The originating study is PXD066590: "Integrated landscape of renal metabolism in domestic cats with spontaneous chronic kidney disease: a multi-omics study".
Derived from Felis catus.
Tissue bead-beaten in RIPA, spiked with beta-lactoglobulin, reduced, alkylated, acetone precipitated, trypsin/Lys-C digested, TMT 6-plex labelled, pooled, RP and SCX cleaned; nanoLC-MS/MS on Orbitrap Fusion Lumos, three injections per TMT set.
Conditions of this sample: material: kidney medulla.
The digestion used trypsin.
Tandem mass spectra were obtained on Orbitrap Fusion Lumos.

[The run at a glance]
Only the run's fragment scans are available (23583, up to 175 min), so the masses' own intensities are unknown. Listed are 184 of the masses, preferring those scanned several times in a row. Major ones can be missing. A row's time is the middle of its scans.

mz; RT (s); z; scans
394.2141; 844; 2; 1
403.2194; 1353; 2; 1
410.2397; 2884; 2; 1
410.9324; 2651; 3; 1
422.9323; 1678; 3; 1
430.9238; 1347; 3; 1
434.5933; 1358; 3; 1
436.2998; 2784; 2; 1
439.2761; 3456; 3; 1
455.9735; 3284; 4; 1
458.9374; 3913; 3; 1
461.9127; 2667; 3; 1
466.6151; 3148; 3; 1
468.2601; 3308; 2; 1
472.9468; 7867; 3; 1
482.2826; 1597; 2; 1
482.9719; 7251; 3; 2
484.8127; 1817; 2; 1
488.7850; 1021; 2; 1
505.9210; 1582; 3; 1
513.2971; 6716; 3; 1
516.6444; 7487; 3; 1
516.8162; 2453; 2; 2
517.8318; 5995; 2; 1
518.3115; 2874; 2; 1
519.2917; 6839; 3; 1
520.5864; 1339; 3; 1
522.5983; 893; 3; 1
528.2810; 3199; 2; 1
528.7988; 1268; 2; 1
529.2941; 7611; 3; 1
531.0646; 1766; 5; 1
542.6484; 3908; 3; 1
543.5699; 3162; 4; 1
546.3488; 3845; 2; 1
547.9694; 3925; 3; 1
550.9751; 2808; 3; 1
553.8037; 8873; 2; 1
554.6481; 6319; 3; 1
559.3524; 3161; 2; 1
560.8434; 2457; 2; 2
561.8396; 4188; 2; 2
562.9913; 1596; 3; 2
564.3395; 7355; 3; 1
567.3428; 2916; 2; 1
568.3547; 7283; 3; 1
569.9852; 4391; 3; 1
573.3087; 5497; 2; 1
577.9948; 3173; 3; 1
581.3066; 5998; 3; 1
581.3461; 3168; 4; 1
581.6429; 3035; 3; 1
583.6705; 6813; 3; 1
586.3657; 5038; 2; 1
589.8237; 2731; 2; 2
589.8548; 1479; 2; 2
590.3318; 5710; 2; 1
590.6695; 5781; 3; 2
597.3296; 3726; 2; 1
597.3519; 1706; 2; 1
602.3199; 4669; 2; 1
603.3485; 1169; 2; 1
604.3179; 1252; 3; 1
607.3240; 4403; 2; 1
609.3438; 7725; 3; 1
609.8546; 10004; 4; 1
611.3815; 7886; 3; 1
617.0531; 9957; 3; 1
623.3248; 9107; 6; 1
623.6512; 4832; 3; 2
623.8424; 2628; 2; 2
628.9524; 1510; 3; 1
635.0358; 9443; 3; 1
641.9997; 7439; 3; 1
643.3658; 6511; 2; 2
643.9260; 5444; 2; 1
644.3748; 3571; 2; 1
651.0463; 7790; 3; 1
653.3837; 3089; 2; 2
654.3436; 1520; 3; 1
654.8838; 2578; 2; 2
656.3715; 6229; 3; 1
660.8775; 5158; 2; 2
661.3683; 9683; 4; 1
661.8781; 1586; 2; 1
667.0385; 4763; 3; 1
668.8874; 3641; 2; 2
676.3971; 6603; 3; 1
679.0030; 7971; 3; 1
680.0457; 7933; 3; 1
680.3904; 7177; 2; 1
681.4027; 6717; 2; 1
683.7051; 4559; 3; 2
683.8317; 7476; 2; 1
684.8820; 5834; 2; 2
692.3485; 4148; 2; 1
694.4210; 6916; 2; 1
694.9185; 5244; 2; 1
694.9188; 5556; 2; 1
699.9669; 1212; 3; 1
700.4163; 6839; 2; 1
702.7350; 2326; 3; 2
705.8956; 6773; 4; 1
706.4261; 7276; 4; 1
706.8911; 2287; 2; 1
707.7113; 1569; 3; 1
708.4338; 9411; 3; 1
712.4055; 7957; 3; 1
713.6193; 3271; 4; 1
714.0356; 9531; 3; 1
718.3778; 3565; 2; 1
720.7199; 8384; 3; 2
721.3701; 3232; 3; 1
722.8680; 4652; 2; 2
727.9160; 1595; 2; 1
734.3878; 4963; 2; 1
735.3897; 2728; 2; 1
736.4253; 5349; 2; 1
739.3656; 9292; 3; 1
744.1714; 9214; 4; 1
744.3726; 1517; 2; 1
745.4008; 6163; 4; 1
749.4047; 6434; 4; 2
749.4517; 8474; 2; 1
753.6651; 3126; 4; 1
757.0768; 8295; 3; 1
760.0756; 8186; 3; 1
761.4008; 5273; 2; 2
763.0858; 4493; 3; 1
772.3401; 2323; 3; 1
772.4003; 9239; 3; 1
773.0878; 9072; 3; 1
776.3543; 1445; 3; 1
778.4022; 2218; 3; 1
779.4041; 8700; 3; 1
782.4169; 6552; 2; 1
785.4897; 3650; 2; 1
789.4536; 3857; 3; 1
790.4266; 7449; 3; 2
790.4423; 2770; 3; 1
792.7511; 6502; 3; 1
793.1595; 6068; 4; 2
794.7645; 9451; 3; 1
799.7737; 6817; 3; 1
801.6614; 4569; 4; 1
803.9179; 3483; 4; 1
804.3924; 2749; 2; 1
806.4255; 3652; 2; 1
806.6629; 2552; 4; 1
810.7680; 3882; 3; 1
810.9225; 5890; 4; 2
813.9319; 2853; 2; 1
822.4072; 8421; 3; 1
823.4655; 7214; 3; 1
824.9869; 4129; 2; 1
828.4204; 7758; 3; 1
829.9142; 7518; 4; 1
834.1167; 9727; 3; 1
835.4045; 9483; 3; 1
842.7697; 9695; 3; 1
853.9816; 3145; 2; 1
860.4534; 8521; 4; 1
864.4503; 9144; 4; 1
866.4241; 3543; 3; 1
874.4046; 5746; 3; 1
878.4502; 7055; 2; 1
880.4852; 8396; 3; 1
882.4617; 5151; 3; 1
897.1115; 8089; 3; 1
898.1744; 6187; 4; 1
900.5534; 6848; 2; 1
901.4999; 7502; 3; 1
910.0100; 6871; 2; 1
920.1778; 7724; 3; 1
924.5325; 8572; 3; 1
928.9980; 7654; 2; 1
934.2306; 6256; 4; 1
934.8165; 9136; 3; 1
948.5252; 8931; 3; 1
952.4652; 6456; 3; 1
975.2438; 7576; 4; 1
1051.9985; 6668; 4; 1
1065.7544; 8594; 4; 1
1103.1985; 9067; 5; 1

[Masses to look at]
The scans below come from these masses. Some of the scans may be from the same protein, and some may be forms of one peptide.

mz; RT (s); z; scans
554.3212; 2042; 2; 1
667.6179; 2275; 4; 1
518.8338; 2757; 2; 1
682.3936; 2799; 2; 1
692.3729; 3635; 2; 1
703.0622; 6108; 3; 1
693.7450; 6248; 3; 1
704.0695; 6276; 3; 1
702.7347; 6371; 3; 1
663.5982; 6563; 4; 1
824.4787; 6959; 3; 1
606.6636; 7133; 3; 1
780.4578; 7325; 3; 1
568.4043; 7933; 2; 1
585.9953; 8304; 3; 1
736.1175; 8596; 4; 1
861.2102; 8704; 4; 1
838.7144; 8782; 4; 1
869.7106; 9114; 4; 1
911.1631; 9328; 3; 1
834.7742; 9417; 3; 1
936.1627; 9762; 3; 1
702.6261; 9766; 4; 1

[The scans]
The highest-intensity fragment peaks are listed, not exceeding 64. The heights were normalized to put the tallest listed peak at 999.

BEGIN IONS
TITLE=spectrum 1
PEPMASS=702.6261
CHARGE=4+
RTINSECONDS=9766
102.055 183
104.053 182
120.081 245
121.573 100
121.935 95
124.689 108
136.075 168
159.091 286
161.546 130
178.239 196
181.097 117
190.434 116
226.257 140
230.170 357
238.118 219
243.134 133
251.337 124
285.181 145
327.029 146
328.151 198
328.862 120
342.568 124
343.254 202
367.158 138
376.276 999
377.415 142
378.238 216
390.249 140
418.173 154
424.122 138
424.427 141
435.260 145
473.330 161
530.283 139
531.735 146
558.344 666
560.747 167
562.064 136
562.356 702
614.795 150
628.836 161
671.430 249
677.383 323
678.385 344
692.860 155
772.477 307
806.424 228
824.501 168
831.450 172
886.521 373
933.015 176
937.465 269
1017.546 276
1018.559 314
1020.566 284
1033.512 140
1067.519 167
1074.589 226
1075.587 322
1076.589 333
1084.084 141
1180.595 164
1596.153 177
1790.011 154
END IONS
Assignments: 376.276 -> y1, 562.356 -> y2, 558.344 -> b3, 886.521 -> b6, 230.170 -> whole tag, 678.385 -> y3 M+1, 1076.589 -> b8 M+2, 677.383 -> y3, 1075.587 -> b8 M+1, 772.477 -> b5, 159.091 -> imm(W), 937.465 -> y5, 671.430 -> b4, 806.424 -> y4, 1074.589 -> b8, 343.254 -> b1, 328.151 -> int(PTE), 102.055 -> imm(E), 104.053 -> imm(M), 1180.595 -> y18-NH3++
Sequences that fit:
1. (tmt)-ISQLTNMGPTELLIEMEDWK(tmt) selected as M+1	99%

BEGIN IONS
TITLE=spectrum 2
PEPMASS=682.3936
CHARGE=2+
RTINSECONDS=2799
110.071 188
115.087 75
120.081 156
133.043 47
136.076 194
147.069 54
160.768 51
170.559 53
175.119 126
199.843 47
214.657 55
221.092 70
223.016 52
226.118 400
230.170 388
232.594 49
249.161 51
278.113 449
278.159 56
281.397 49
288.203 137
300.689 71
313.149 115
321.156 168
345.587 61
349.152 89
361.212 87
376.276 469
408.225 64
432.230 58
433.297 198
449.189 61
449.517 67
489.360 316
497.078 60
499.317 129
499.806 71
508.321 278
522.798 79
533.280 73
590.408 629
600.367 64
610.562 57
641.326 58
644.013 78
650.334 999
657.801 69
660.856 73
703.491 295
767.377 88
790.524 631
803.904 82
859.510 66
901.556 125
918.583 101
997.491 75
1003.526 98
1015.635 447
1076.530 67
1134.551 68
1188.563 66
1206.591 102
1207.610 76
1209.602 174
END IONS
Assignments: 790.524 -> y5, 590.408 -> y3, 376.276 -> y1, 278.113 -> b3, 1015.635 -> y7, 226.118 -> int(PQ), 230.170 -> whole tag, 489.360 -> y2, 703.491 -> y4, 508.321 -> y7++, 136.076 -> imm(Y), 321.156 -> a4, 499.317 -> y7-H2O++, 901.556 -> y6-NH3, 313.149 -> int(PQS), 918.583 -> y6, 349.152 -> b4, 499.806 -> y7-NH3++, 221.092 -> b2
Sequences that fit:
1. YGGAPQSLTLK(tmt)	99%

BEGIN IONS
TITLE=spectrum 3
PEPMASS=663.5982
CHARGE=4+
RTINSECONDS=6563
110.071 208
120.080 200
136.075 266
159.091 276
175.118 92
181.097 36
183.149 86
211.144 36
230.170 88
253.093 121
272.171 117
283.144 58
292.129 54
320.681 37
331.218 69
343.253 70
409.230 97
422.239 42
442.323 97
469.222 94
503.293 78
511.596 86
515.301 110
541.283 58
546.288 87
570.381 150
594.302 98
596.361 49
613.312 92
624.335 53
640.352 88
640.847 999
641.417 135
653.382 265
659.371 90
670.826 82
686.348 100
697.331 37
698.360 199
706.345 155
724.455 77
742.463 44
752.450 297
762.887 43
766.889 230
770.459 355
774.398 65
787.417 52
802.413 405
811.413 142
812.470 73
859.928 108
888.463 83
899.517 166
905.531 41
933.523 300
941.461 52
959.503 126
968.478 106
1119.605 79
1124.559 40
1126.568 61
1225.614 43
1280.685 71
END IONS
Assignments: 640.847 -> y8++, 770.459 -> b5, 933.523 -> b6, 752.450 -> b5-H2O, 159.091 -> imm(W), 136.075 -> imm(Y), 766.889 -> y10++, 110.071 -> imm(H), 698.360 -> y9++, 570.381 -> b3, 641.417 -> b4, 253.093 -> int(HD), 859.928 -> y11++, 686.348 -> b9++, 442.323 -> b2, 469.222 -> y3, 175.118 -> y1, 230.170 -> whole tag, 183.149 -> int(PI-CO), 511.596 -> y10+++, 1119.605 -> b7, 812.470 -> int(PIK(tmt)ED), 1280.685 -> y8, 343.253 -> b1, 941.461 -> y12++, 742.463 -> a5, 905.531 -> a6, 211.144 -> int(PI)
Sequences that fit:
1. (tmt)-LVQAEYWHDPIK(tmt)EDMYR	99%

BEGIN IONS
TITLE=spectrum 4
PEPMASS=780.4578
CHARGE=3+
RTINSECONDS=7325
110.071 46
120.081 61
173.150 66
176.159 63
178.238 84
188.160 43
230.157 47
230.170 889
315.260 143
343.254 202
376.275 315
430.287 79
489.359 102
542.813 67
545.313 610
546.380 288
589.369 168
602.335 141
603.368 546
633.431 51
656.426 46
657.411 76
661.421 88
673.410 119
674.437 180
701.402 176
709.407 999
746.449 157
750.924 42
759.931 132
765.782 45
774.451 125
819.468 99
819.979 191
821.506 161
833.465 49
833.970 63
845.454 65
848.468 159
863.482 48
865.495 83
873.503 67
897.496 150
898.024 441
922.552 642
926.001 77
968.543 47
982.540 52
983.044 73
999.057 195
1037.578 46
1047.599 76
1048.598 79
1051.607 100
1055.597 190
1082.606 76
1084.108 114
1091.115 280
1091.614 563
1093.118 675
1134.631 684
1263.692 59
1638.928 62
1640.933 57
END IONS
Assignments: 709.407 -> b9++, 230.170 -> whole tag, 1134.631 -> y8, 922.552 -> y6, 545.313 -> b3, 603.368 -> b7++, 898.024 -> y12++, 376.275 -> y1, 546.380 -> y3, 343.254 -> b1, 999.057 -> y14++, 819.979 -> y10++, 674.437 -> y4, 701.402 -> b5, 821.506 -> y5, 848.468 -> b6, 746.449 -> y9++, 897.496 -> b12++, 315.260 -> a1, 602.335 -> b4, 759.931 -> b10++, 774.451 -> precursor-H2O+++, 673.410 -> a5, 489.359 -> y2, 661.421 -> int(GVFK(tmt)), 430.287 -> b2, 926.001 -> b13++, 657.411 -> y4-NH3, 983.044 -> b14++ M+1, 833.970 -> b11++ M+1, 120.081 -> imm(F), 982.540 -> b14++, 833.465 -> b11++, 1037.578 -> y7, 656.426 -> y4-H2O, 750.924 -> b10-H2O++
Sequences that fit:
1. (tmt)-LSDGVFK(tmt)PDTFQGLK(tmt)	99%

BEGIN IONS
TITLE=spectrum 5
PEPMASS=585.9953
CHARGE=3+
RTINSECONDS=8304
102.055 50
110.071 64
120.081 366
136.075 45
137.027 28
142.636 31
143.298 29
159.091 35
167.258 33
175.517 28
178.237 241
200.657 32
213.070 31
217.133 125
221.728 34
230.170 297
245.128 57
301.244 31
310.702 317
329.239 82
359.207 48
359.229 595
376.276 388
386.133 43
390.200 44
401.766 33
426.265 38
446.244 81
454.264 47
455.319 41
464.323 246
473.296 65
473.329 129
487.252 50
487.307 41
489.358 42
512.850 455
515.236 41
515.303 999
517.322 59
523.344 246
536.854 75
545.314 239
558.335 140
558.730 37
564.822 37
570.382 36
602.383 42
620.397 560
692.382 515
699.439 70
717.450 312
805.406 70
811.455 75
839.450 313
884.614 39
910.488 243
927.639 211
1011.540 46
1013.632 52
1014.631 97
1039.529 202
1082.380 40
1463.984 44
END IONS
Assignments: 359.229 -> y4++, 620.397 -> y3, 692.382 -> b4, 376.276 -> y1, 120.081 -> imm(F), 310.702 -> y3++, 839.450 -> b5, 717.450 -> y4, 230.170 -> whole tag, 523.344 -> y2, 910.488 -> b6, 545.314 -> b3, 1039.529 -> b7, 217.133 -> int(PF-CO), 446.244 -> b2, 811.455 -> a5, 699.439 -> y4-H2O, 517.322 -> a3, 245.128 -> int(PF), 102.055 -> imm(E), 1011.540 -> a7, 602.383 -> y3-H2O
Sequences that fit:
1. (tmt)-ESVFFAEPPFK(tmt)	99%

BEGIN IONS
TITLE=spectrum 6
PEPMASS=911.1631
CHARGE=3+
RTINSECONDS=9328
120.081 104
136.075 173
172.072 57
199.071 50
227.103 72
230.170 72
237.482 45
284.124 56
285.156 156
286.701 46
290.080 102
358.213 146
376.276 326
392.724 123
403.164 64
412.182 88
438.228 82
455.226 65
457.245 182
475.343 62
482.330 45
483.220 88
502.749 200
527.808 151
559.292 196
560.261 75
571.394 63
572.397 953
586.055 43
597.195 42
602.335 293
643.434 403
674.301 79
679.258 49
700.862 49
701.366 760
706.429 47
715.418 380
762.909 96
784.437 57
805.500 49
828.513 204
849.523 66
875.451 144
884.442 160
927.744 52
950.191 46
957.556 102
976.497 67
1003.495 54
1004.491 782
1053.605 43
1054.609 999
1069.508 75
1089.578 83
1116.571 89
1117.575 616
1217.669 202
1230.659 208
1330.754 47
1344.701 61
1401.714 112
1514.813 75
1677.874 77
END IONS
Assignments: 1054.609 -> y8, 572.397 -> y3, 1004.491 -> b7, 1117.575 -> b8, 643.434 -> y4, 715.418 -> b5, 376.276 -> y1, 602.335 -> b4, 1230.659 -> b9, 828.513 -> y6, 1217.669 -> y9, 136.075 -> imm(Y), 285.156 -> int(ING), 527.808 -> y8++, 875.451 -> b6, 1401.714 -> b11, 957.556 -> y7, 290.080 -> int(C(cam)E), 483.220 -> int(PEGQA), 412.182 -> int(PEGQ), 1089.578 -> a8, 1677.874 -> b13, 1514.813 -> b12, 227.103 -> int(PE), 230.170 -> whole tag, 976.497 -> a7, 403.164 -> int(LC(cam)E), 475.343 -> y2, 1344.701 -> b10, 172.072 -> int(NG), 284.124 -> int(PEG), 1330.754 -> y10, 286.701 -> y3++
Sequences that fit:
1. (tmt)-DGTVLC(cam)ELINGLYPEGQAPVK(tmt)	99%

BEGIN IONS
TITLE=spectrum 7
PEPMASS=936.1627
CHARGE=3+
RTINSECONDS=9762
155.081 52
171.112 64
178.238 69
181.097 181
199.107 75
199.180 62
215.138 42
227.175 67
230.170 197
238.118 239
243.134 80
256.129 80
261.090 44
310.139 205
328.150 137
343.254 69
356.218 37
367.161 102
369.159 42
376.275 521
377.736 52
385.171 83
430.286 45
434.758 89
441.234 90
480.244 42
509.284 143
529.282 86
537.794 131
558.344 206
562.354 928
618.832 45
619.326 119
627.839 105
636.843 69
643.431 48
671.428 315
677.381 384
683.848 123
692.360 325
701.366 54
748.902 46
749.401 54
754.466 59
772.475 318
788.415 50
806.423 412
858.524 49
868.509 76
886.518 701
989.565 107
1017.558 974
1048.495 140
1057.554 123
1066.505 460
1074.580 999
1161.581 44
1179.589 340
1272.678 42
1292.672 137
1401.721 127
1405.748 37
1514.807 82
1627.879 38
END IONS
Assignments: 1074.580 -> b8, 1017.558 -> b7, 562.354 -> y2, 886.518 -> b6, 376.275 -> y1, 1066.505 -> y6, 806.423 -> y4, 677.381 -> y3, 1179.589 -> y7, 772.475 -> b5, 671.428 -> b4, 238.118 -> int(GPT-H2O), 558.344 -> b3, 310.139 -> int(PTE-H2O), 230.170 -> whole tag, 181.097 -> int(PT-H2O), 1048.495 -> y6-H2O, 328.150 -> int(PTE), 1292.672 -> y8, 1401.721 -> b11, 1057.554 -> b8-NH3, 989.565 -> a7, 441.234 -> int(PTEL), 385.171 -> int(GPTE), 1514.807 -> b12, 243.134 -> int(EL), 256.129 -> int(GPT), 868.509 -> b6-H2O, 199.107 -> int(PT), 343.254 -> b1, 227.175 -> int(LL), 171.112 -> int(PT-CO), 199.180 -> int(LL-CO), 754.466 -> b5-H2O, 155.081 -> int(GP), 788.415 -> y4-H2O, 858.524 -> a6, 643.431 -> a4, 430.286 -> b2, 1161.581 -> y7-H2O, 261.090 -> int(EM), 215.138 -> int(LT), 1272.678 -> b10, 1627.879 -> b13, 356.218 -> int(ELL), 1405.748 -> y9
Sequences that fit:
1. (tmt)-ISQLTNMGPTELLIEMEDWK(tmt)	99%

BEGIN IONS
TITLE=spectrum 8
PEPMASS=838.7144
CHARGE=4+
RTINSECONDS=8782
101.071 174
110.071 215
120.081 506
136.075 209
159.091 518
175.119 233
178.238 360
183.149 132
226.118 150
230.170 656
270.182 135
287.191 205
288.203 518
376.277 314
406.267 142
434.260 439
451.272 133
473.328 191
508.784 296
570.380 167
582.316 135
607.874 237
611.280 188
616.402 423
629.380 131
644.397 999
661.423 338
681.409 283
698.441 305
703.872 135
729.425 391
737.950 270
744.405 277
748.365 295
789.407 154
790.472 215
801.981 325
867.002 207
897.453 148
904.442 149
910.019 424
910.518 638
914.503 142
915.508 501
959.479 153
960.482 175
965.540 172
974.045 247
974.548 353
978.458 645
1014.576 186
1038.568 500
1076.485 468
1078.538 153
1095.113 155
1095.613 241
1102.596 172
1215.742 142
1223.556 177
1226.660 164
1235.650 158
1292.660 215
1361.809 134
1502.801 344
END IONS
Assignments: 230.170 -> whole tag, 910.518 -> y15++ M+1, 120.081 -> imm(F), 1038.568 -> y17++, 910.019 -> y15++, 729.425 -> y7, 974.548 -> y16++ M+1, 801.981 -> y13++, 508.784 -> b7++, 681.409 -> y11++, 737.950 -> y12++, 974.045 -> y16++, 1095.613 -> y18++ M+1, 607.874 -> y10++, 175.119 -> y1, 101.071 -> imm(Q), 965.540 -> y16-NH3++, 1095.113 -> y18++, 582.316 -> b8++, 1361.809 -> y11, 451.272 -> b6++
Sequences that fit:
1. GFPIK(tmt)EDFLEQSEQLFGAK(tmt)PVSLTGR	90%

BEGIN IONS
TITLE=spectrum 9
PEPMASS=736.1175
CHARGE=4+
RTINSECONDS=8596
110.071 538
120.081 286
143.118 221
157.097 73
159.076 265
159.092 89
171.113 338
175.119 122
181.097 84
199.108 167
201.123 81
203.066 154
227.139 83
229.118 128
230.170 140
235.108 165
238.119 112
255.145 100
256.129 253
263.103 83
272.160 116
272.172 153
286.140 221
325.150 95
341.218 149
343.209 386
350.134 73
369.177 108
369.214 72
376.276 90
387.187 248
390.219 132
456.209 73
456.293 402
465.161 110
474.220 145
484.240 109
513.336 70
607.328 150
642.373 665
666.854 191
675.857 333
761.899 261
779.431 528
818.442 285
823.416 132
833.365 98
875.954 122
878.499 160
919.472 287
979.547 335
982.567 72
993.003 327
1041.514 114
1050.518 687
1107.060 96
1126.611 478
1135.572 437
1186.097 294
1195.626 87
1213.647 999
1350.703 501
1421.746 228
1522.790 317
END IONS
Assignments: 1213.647 -> y10, 1050.518 -> y18++, 642.373 -> y5, 110.071 -> imm(H), 779.431 -> y6, 1350.703 -> y11, 1126.611 -> y9, 1135.572 -> y20++, 456.293 -> y4, 343.209 -> y3, 171.113 -> int(GL), 979.547 -> y8, 675.857 -> y11++, 993.003 -> y17++, 1522.790 -> y13, 1186.097 -> y21++, 919.472 -> y16++, 120.081 -> imm(F), 818.442 -> y14++, 159.076 -> b2, 761.899 -> y13++, 256.129 -> int(PTG), 387.187 -> b4, 1421.746 -> y12, 143.118 -> int(GL-CO), 286.140 -> int(GLD), 666.854 -> y11-H2O++, 199.108 -> int(PT), 235.108 -> int(FS), 878.499 -> y7, 203.066 -> int(DS), 272.172 -> y2, 607.328 -> y10++, 474.220 -> b5, 390.219 -> y6++, 823.416 -> y22+++, 229.118 -> int(LD), 175.119 -> y1, 875.954 -> y15++, 272.160 -> b3, 1041.514 -> y18-H2O++, 238.119 -> int(PTG-H2O), 465.161 -> int(DFSD), 484.240 -> int(PTGID), 369.177 -> b4-H2O, 255.145 -> y2-NH3, 1107.060 -> y19++, 159.092 -> imm(W), 1195.626 -> y10-H2O, 181.097 -> int(PT-H2O), 263.103 -> int(DF), 201.123 -> int(TV), 456.209 -> b5-H2O, 350.134 -> int(DFS), 369.214 -> int(PTGI)
Sequences that fit:
1. TGLDSPTGIDFSDITAHSFTVHWIAPR	99%

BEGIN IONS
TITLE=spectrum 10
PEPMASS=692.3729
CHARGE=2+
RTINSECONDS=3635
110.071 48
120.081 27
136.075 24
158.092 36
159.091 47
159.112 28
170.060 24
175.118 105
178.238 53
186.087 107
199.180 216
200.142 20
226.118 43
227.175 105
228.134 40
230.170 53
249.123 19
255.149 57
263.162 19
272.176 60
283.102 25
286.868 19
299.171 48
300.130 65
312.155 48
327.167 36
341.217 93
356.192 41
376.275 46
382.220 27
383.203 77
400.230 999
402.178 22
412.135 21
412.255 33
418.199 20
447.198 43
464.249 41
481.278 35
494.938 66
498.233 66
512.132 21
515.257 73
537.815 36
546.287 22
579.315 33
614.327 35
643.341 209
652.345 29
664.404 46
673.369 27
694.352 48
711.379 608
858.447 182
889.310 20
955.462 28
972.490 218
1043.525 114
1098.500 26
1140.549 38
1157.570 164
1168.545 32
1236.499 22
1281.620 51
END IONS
Assignments: 400.230 -> y3, 711.379 -> y6, 972.490 -> y8, 199.180 -> a2, 858.447 -> y7, 1157.570 -> y10, 1043.525 -> y9, 186.087 -> int(NA), 175.118 -> y1, 227.175 -> b2, 341.217 -> b3, 383.203 -> y3-NH3, 515.257 -> y4, 498.233 -> y4-NH3, 300.130 -> int(NAN), 694.352 -> y6-NH3, 299.171 -> int(INA), 312.155 -> int(PVD), 226.118 -> int(PQ), 447.198 -> int(NANF), 356.192 -> y6++, 228.134 -> int(IN), 1140.549 -> y10-NH3, 158.092 -> y1-NH3, 614.327 -> y5, 412.255 -> b4, 955.462 -> y8-NH3, 673.369 -> b6, 382.220 -> y3-H2O, 120.081 -> imm(F)
Sequences that fit:
1. LINANFPVDPQR	99%

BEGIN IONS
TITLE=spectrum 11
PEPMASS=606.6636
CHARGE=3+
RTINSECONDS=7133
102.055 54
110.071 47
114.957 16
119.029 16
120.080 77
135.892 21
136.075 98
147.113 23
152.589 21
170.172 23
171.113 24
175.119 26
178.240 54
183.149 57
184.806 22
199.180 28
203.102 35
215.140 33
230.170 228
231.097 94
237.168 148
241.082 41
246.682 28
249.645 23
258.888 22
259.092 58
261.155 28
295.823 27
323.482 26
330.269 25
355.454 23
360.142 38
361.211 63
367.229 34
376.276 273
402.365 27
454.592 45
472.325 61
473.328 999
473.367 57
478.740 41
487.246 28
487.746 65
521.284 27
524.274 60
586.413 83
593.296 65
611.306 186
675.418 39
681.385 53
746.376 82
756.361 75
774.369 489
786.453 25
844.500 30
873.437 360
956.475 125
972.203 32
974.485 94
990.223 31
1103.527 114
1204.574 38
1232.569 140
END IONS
Assignments: 473.328 -> y2, 774.369 -> b4, 873.437 -> b5, 376.276 -> y1, 230.170 -> whole tag, 611.306 -> b3, 237.168 -> y2++, 1232.569 -> b8, 956.475 -> b6-H2O, 1103.527 -> b7, 136.075 -> imm(Y), 974.485 -> b6, 231.097 -> int(TE), 586.413 -> y3, 746.376 -> a4, 756.361 -> b4-H2O, 593.296 -> b3-H2O, 361.211 -> b1, 524.274 -> b2, 259.092 -> int(EE), 102.055 -> imm(E), 241.082 -> int(EE-H2O), 1204.574 -> a8, 360.142 -> int(TEE), 203.102 -> int(TE-CO), 844.500 -> y5
Sequences that fit:
1. (tmt)-MYSYVTEELPK(tmt)	99%

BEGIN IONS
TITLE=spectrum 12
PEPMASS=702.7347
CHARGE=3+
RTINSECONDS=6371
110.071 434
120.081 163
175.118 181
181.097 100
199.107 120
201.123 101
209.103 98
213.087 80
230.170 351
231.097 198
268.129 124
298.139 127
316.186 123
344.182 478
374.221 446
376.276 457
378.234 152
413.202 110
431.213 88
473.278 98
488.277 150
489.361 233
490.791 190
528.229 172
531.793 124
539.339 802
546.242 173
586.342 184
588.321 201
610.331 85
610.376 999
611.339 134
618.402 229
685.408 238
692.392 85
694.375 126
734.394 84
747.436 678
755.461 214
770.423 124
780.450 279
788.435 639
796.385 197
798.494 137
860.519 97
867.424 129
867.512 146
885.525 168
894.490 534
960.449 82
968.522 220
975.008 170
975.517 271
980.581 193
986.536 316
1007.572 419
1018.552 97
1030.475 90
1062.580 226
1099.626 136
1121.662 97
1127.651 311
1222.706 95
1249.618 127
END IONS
Assignments: 788.435 -> b5, 894.490 -> y8, 110.071 -> imm(H), 1007.572 -> y9, 230.170 -> whole tag, 986.536 -> b7, 780.450 -> y7, 968.522 -> b7-H2O, 588.321 -> b3, 175.118 -> y1, 1099.626 -> b8, 770.423 -> b5-H2O, 473.278 -> y4, 610.331 -> y5
Sequences that fit:
1. (tmt)-EQTLSPTIINGLHNIAR	99%
Looks chimeric with: (tmt)-VEQVLSLEPQHELK(tmt), 3+, precursor 703.08. Ions: 376.276 -> y1, 489.361 -> y2, 586.342 -> b3, 618.402 -> y3, 685.408 -> b4, 755.461 -> y4, 798.494 -> b5, 885.525 -> b6, 1127.651 -> b8, 1222.706 -> y8

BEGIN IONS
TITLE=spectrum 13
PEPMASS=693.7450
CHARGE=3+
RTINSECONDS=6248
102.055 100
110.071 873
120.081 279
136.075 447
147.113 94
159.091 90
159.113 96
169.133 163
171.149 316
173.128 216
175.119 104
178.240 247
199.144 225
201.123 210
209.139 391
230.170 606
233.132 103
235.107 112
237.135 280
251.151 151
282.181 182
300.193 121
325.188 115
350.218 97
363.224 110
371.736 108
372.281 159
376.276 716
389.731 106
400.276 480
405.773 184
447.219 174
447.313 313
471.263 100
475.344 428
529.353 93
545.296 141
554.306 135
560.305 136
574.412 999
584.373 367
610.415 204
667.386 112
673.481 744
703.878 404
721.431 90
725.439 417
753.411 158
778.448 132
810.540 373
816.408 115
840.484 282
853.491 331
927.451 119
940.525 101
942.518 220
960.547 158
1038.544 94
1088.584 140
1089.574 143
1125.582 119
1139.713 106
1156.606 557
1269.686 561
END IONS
Assignments: 574.412 -> y3, 110.071 -> imm(H), 673.481 -> y4, 376.276 -> y1, 230.170 -> whole tag, 1269.686 -> b10, 1156.606 -> b9, 400.276 -> b2, 475.344 -> y2, 725.439 -> b5, 703.878 -> b11++, 209.139 -> int(HV-CO), 810.540 -> y5, 853.491 -> b6, 171.149 -> int(VV-CO), 840.484 -> y13++, 237.135 -> int(HV), 199.144 -> int(VV), 610.415 -> b4, 405.773 -> y5++, 372.281 -> a2, 753.411 -> b12++, 251.151 -> int(LH), 940.525 -> b7, 102.055 -> imm(E), 350.218 -> int(LHV)
Sequences that fit:
1. (tmt)-GIPLDQSSELHVVVK(tmt)	99%

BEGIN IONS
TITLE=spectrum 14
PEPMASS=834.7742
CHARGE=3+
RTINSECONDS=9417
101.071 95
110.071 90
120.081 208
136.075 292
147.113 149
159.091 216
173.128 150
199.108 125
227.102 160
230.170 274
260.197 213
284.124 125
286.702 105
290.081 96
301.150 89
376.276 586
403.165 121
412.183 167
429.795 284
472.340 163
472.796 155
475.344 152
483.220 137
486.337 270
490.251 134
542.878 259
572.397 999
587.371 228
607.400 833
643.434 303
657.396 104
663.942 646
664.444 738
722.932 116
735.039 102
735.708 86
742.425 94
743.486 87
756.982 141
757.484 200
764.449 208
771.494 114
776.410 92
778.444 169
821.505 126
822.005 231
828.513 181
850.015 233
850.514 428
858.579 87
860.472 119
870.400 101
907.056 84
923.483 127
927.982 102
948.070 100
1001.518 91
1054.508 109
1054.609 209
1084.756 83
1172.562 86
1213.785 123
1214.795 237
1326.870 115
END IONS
Relative to scan 6, the neutral mass is about 229.17 Da lighter. Recurring here: that scan's y1, y2, y3, y3++, y4, y6 and y8. Shifted by that mass: that scan's b11 to 1172.562.
Assignments: 572.397 -> y3, 376.276 -> y1, 643.434 -> y4, 136.075 -> imm(Y), 230.170 -> whole tag, 1054.609 -> y8, 828.513 -> y6, 412.183 -> int(PEGQ), 475.344 -> y2, 483.220 -> int(PEGQA), 284.124 -> int(PEG), 403.165 -> int(LC(cam)E), 771.494 -> y5, 286.702 -> y3++, 870.400 -> b8-H2O, 101.071 -> imm(Q), 1172.562 -> b11
Sequences that fit:
1. DGTVLC(cam)ELINGLYPEGQAPVK(tmt)	90%

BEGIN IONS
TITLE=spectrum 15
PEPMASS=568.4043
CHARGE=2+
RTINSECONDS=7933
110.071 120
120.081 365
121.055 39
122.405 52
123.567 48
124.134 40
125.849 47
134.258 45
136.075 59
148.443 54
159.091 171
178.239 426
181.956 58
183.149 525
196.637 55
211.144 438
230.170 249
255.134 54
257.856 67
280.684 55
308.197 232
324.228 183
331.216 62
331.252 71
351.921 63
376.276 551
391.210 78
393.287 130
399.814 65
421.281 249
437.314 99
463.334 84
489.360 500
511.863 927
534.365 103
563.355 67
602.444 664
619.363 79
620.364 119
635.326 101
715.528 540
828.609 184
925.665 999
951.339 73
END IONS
Assignments: 925.665 -> y6, 511.863 -> y7++, 602.444 -> y3, 376.276 -> y1, 715.528 -> y4, 183.149 -> a2, 489.360 -> y2, 211.144 -> b2, 421.281 -> b4, 230.170 -> whole tag, 308.197 -> b3, 828.609 -> y5, 324.228 -> int(PLI), 393.287 -> a4, 534.365 -> b5, 437.314 -> int(PLIL), 463.334 -> y6++
Sequences that fit:
1. LPPLILLK(tmt)	99%

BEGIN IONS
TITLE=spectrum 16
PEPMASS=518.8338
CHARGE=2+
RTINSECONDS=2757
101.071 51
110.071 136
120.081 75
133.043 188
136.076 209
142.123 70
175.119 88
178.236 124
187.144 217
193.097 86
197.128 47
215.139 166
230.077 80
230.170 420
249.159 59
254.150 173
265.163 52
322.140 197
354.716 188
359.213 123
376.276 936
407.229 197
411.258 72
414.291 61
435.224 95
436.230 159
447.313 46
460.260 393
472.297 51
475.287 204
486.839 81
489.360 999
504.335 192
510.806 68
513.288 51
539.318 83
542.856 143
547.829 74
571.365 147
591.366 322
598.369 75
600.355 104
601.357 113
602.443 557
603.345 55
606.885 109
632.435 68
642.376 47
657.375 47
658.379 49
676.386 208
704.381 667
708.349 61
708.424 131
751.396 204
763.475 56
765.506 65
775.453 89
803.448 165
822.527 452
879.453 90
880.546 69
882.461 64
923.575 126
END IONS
Assignments: 489.360 -> y2, 376.276 -> y1, 602.443 -> y3, 822.527 -> y5, 230.170 -> whole tag, 187.144 -> a2, 136.076 -> imm(Y), 322.140 -> int(TGY), 407.229 -> a4, 254.150 -> b3-H2O, 215.139 -> b2, 923.575 -> y6, 435.224 -> b4, 765.506 -> y4, 197.128 -> b2-H2O
Sequences that fit:
1. ITGYIIK(tmt)	99%

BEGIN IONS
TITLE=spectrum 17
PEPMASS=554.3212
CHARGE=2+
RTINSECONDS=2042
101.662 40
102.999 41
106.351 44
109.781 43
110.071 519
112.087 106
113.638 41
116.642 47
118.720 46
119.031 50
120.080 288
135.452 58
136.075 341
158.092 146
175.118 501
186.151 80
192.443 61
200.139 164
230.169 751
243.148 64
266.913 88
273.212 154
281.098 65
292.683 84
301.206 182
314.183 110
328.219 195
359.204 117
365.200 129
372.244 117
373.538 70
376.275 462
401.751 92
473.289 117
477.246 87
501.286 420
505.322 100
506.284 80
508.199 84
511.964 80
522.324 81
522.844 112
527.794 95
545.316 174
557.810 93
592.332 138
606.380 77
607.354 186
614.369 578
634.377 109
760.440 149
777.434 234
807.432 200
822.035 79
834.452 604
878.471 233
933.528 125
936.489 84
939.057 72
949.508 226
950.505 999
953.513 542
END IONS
Assignments: 230.169 -> whole tag, 834.452 -> b6, 614.369 -> b4, 175.118 -> y1, 501.286 -> b3, 136.075 -> imm(Y), 777.434 -> b5, 807.432 -> y7, 607.354 -> y5, 301.206 -> b1, 545.316 -> precursor-H2O++, 273.212 -> a1, 158.092 -> y1-NH3, 933.528 -> b7, 372.244 -> b2, 473.289 -> a3, 314.183 -> y3-NH3, 112.087 -> imm(R-NH3), 477.246 -> y4-NH3
Sequences that fit:
1. (tmt)-AAEIYGVR	99%

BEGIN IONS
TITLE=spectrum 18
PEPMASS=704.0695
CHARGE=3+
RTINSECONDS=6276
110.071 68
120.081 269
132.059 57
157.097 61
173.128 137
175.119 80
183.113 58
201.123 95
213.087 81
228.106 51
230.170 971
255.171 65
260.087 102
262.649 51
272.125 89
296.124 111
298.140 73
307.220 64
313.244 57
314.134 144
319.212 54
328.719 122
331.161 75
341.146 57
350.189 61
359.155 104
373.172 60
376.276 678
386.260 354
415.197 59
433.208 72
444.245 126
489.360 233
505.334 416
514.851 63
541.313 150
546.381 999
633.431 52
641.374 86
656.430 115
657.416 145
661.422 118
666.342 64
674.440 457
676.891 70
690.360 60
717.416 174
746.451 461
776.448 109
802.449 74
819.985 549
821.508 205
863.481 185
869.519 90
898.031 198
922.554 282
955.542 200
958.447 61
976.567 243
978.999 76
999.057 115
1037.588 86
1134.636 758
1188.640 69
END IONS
Relative to scan 4, this peptide measures about 229.16 Da lighter. The peaks in common include scan 4's y5, y6, y7, y8, y9++, y10++, y12++ and y14++. Moved by the same mass: scan 4's b2 to 201.123, b4 to 373.172.
Assignments: 546.381 -> y3, 230.170 -> whole tag, 1134.636 -> y8, 376.276 -> y1, 819.985 -> y10++, 746.451 -> y9++, 674.440 -> y4, 505.334 -> int(FK(tmt)), 922.554 -> y6, 120.081 -> imm(F), 976.567 -> b7, 489.360 -> y2, 821.508 -> y5, 955.542 -> y13++, 898.031 -> y12++, 717.416 -> int(FK(tmt)PD), 657.416 -> y4-NH3, 314.134 -> int(PDT), 173.128 -> a2, 661.422 -> int(GVFK(tmt)), 999.057 -> y14++, 656.430 -> y4-H2O, 296.124 -> int(PDT-H2O), 359.155 -> int(SDGV), 260.087 -> int(SDG), 201.123 -> b2, 869.519 -> y11++, 272.125 -> int(DGV), 1037.588 -> y7, 213.087 -> int(PD), 298.140 -> b3-H2O, 1188.640 -> b9, 157.097 -> int(GV), 373.172 -> b4, 183.113 -> b2-H2O
Sequences that fit:
1. LSDGVFK(tmt)PDTFQGLK(tmt)	99%

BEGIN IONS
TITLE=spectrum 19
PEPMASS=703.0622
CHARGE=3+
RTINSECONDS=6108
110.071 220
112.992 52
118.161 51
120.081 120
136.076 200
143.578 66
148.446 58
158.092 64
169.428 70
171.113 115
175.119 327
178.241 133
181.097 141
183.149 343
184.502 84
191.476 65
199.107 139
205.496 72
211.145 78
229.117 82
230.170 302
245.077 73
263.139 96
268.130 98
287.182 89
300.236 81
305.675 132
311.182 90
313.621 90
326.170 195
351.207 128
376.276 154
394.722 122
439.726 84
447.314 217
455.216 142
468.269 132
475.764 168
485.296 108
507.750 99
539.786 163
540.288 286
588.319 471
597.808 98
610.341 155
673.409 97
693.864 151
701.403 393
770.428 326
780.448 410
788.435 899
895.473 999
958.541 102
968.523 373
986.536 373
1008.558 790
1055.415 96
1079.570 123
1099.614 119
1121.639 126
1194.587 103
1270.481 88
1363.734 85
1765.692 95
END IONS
Against scan 12, this peptide measures about 0.98 Da heavier. Shared peaks include that scan's b3, b5, b7, b8, y1, y5 and y7. Shifted by that mass: that scan's y8 to 895.473, y9 to 1008.558.
Assignments: 895.473 -> y8, 788.435 -> b5, 1008.558 -> y9, 588.319 -> b3, 780.448 -> y7, 701.403 -> b4, 968.523 -> b7-H2O, 986.536 -> b7, 175.119 -> y1, 770.428 -> b5-H2O, 230.170 -> whole tag, 110.071 -> imm(H), 610.341 -> y5, 181.097 -> int(PT-H2O), 199.107 -> int(PT), 305.675 -> y5++, 1121.639 -> y10, 1099.614 -> b8, 171.113 -> int(GL), 958.541 -> a7, 673.409 -> a4, 439.726 -> y8-NH3++, 229.117 -> int(IN(deam)), 158.092 -> y1-NH3
Sequences that fit:
1. (tmt)-EQTLSPTIIN(deam)GLHNIAR	99%

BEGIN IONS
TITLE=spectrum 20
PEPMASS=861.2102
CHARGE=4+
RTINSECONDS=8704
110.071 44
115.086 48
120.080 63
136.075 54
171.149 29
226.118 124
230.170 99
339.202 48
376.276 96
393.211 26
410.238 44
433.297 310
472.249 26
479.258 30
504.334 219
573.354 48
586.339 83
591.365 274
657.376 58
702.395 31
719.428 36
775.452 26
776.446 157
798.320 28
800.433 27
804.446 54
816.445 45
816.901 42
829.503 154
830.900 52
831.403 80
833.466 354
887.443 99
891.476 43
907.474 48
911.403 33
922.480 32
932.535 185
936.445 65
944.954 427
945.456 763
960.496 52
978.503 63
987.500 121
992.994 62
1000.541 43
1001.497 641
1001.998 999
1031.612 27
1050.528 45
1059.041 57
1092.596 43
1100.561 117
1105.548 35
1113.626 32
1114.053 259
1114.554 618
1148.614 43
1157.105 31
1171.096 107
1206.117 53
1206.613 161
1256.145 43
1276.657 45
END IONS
Assignments: 1001.998 -> b16++ M+1, 945.456 -> b15++ M+1, 1001.497 -> b16++, 1114.554 -> b18++ M+1, 944.954 -> b15++, 833.466 -> y7, 433.297 -> y2, 591.365 -> y4, 1114.053 -> b18++, 504.334 -> y3, 932.535 -> y8, 776.446 -> y6, 226.118 -> int(PQ), 887.443 -> b14++, 230.170 -> whole tag, 376.276 -> y1, 586.339 -> b3, 831.403 -> b13++ M+1, 936.445 -> b15-NH3++, 978.503 -> b7, 120.080 -> imm(F), 657.376 -> b4, 804.446 -> b5, 1206.117 -> b20++, 830.900 -> b13++, 960.496 -> b7-H2O, 573.354 -> y4-H2O, 339.202 -> int(LPQ), 816.445 -> y7-NH3, 410.238 -> int(PQIA), 110.071 -> imm(H), 1148.614 -> b9, 891.476 -> b6, 719.428 -> y5, 1105.548 -> b18-NH3++, 702.395 -> y5-NH3, 479.258 -> int(HLDL), 1031.612 -> y9
Sequences that fit:
1. (tmt)-LQDAFSSIGQSC(cam)HLDLPQIAVVGGQSAGK(tmt)	99%

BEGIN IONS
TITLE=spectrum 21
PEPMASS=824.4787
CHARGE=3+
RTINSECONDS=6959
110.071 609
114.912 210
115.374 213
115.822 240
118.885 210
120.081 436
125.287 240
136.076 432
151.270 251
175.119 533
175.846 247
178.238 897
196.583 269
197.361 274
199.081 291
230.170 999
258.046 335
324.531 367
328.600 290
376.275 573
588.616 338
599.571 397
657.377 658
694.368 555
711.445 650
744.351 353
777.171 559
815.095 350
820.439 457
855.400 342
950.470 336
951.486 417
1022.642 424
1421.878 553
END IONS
Assignments: 230.170 -> whole tag, 657.377 -> b4, 711.445 -> y10++, 1421.878 -> y10, 175.119 -> y1, 820.439 -> b5, 136.076 -> imm(Y), 951.486 -> b6
Sequences that fit:
1. (tmt)-EANIYMVPQNIK(tmt)PVLQR	90%

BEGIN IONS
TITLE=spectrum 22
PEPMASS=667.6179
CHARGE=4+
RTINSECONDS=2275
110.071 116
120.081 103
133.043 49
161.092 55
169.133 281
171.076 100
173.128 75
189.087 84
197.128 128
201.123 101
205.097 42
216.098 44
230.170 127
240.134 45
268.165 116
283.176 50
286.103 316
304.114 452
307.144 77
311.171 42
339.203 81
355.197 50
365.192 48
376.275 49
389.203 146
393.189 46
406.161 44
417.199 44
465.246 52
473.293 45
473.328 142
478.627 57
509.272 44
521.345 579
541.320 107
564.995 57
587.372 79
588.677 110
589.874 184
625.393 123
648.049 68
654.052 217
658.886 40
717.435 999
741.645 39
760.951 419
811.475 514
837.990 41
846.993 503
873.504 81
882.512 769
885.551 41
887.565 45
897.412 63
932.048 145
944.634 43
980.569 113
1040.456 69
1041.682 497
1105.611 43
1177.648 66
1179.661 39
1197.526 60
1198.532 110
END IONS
Assignments: 717.435 -> y9++, 882.512 -> y13++, 521.345 -> y5++, 811.475 -> y11++, 846.993 -> y12++, 1041.682 -> y5, 304.114 -> b3, 760.951 -> y10++, 286.103 -> b3-H2O, 169.133 -> int(PV-CO), 654.052 -> y15+++, 589.874 -> y6++, 389.203 -> a4, 932.048 -> y14++, 473.328 -> y2, 197.128 -> int(PV), 230.170 -> whole tag, 625.393 -> y7++, 268.165 -> int(PVA), 110.071 -> imm(H), 980.569 -> y15++, 588.677 -> y13+++, 541.320 -> y11+++, 120.081 -> imm(F), 171.076 -> b2-H2O, 189.087 -> b2, 873.504 -> y13-H2O++, 339.203 -> int(PVAA), 564.995 -> y12+++, 478.627 -> y9+++, 161.092 -> a2, 355.197 -> int(SPVA), 376.275 -> y1, 393.189 -> int(PSAH), 417.199 -> b4, 944.634 -> y4, 205.097 -> int(FG), 837.990 -> y12-H2O++
Sequences that fit:
1. TSDIFGSPVAATSPSAHPNK(tmt)PK(tmt)	99%

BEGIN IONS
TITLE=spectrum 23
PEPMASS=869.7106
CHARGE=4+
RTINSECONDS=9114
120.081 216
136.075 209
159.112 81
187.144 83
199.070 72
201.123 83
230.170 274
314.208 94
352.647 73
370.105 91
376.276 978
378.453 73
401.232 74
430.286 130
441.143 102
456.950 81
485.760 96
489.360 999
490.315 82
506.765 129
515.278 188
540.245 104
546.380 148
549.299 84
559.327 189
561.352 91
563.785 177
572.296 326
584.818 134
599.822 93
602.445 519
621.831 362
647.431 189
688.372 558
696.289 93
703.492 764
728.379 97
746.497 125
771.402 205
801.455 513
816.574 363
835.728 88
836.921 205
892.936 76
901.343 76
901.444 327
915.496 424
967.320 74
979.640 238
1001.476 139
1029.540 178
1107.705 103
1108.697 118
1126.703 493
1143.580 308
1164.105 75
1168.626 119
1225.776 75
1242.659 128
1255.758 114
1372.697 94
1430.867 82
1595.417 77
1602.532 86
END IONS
Assignments: 489.360 -> y2, 376.276 -> y1, 703.492 -> y4, 688.372 -> b4, 602.445 -> y3, 801.455 -> b5, 915.496 -> b6, 816.574 -> y5, 1143.580 -> b8, 230.170 -> whole tag, 979.640 -> y6, 120.081 -> imm(F), 136.075 -> imm(Y), 559.327 -> b3, 1029.540 -> b7, 430.286 -> b2, 1242.659 -> b9, 540.245 -> int(TFQY), 1107.705 -> y7
Sequences that fit:
1. (tmt)-SIEELNNNVESVSQSSSSTFQYITLLK(tmt)	99%

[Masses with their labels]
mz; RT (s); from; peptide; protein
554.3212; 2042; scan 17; (tmt)-AAEIYGVR; a variant or close relative of TAGLN2
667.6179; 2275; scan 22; TSDIFGSPVAATSPSAHPNK(tmt)PK(tmt); JPT2
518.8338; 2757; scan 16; ITGYIIK(tmt); FN1
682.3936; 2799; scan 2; YGGAPQSLTLK(tmt); AP2A1
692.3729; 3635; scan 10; LINANFPVDPQR; ESD
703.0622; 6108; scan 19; (tmt)-EQTLSPTIIN(deam)GLHNIAR; SEC31A
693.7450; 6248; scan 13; (tmt)-GIPLDQSSELHVVVK(tmt); DYSF
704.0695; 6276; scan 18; LSDGVFK(tmt)PDTFQGLK(tmt); PRELP
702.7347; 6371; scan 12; (tmt)-EQTLSPTIINGLHNIAR; SEC31A
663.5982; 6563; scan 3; (tmt)-LVQAEYWHDPIK(tmt)EDMYR; PPT1
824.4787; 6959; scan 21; (tmt)-EANIYMVPQNIK(tmt)PVLQR; DYSF
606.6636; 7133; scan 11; (tmt)-MYSYVTEELPK(tmt); ESD
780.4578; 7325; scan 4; (tmt)-LSDGVFK(tmt)PDTFQGLK(tmt); PRELP
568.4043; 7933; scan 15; LPPLILLK(tmt); SERPINF2
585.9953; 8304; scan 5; (tmt)-ESVFFAEPPFK(tmt); RAI14
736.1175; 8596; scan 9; TGLDSPTGIDFSDITAHSFTVHWIAPR; FN1
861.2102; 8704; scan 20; (tmt)-LQDAFSSIGQSC(cam)HLDLPQIAVVGGQSAGK(tmt); DNM2
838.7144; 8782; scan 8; GFPIK(tmt)EDFLEQSEQLFGAK(tmt)PVSLTGR; SERPINF2
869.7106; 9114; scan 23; (tmt)-SIEELNNNVESVSQSSSSTFQYITLLK(tmt); FGB
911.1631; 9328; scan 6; (tmt)-DGTVLC(cam)ELINGLYPEGQAPVK(tmt); TAGLN2
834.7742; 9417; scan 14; DGTVLC(cam)ELINGLYPEGQAPVK(tmt); TAGLN2
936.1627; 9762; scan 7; (tmt)-ISQLTNMGPTELLIEMEDWK(tmt); FGB
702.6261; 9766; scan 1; (tmt)-ISQLTNMGPTELLIEMEDWK(tmt) selected as M+1; FGB

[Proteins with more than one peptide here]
- Scans 1, 7 and 23: 2 peptides of Fibrinogen beta chain (FGB, A0ABI7Z0Z5). These scans cover residues 166-192 and 369-388 of its 531 residues.
- Scans 6, 14 and 17: 2 peptides of Transgelin (TAGLN2, A0ABI7XMM5) or of its close relatives.
- Scans 8 and 15: 2 peptides of Serpin domain-containing protein (SERPINF2, A0ABI8AJH7). These scans cover residues 52-59 and 179-204 of its 499 residues.
- Scans 9 and 16: 2 peptides of Fibronectin (FN1, A0ABI7ZUC0). These scans cover residues 1447-1473 and 2021-2027 of its 2475 residues.
- Scans 10 and 11: 2 peptides of S-formylglutathione hydrolase (ESD, A0ABI7ZFB1). These scans cover residues 120-142 of its 282 residues.
- Scans 13 and 21: 2 peptides of C2 domain-containing protein (DYSF, A0ABI7XT33). These scans cover residues 57-71 and 1335-1351 of its 2121 residues.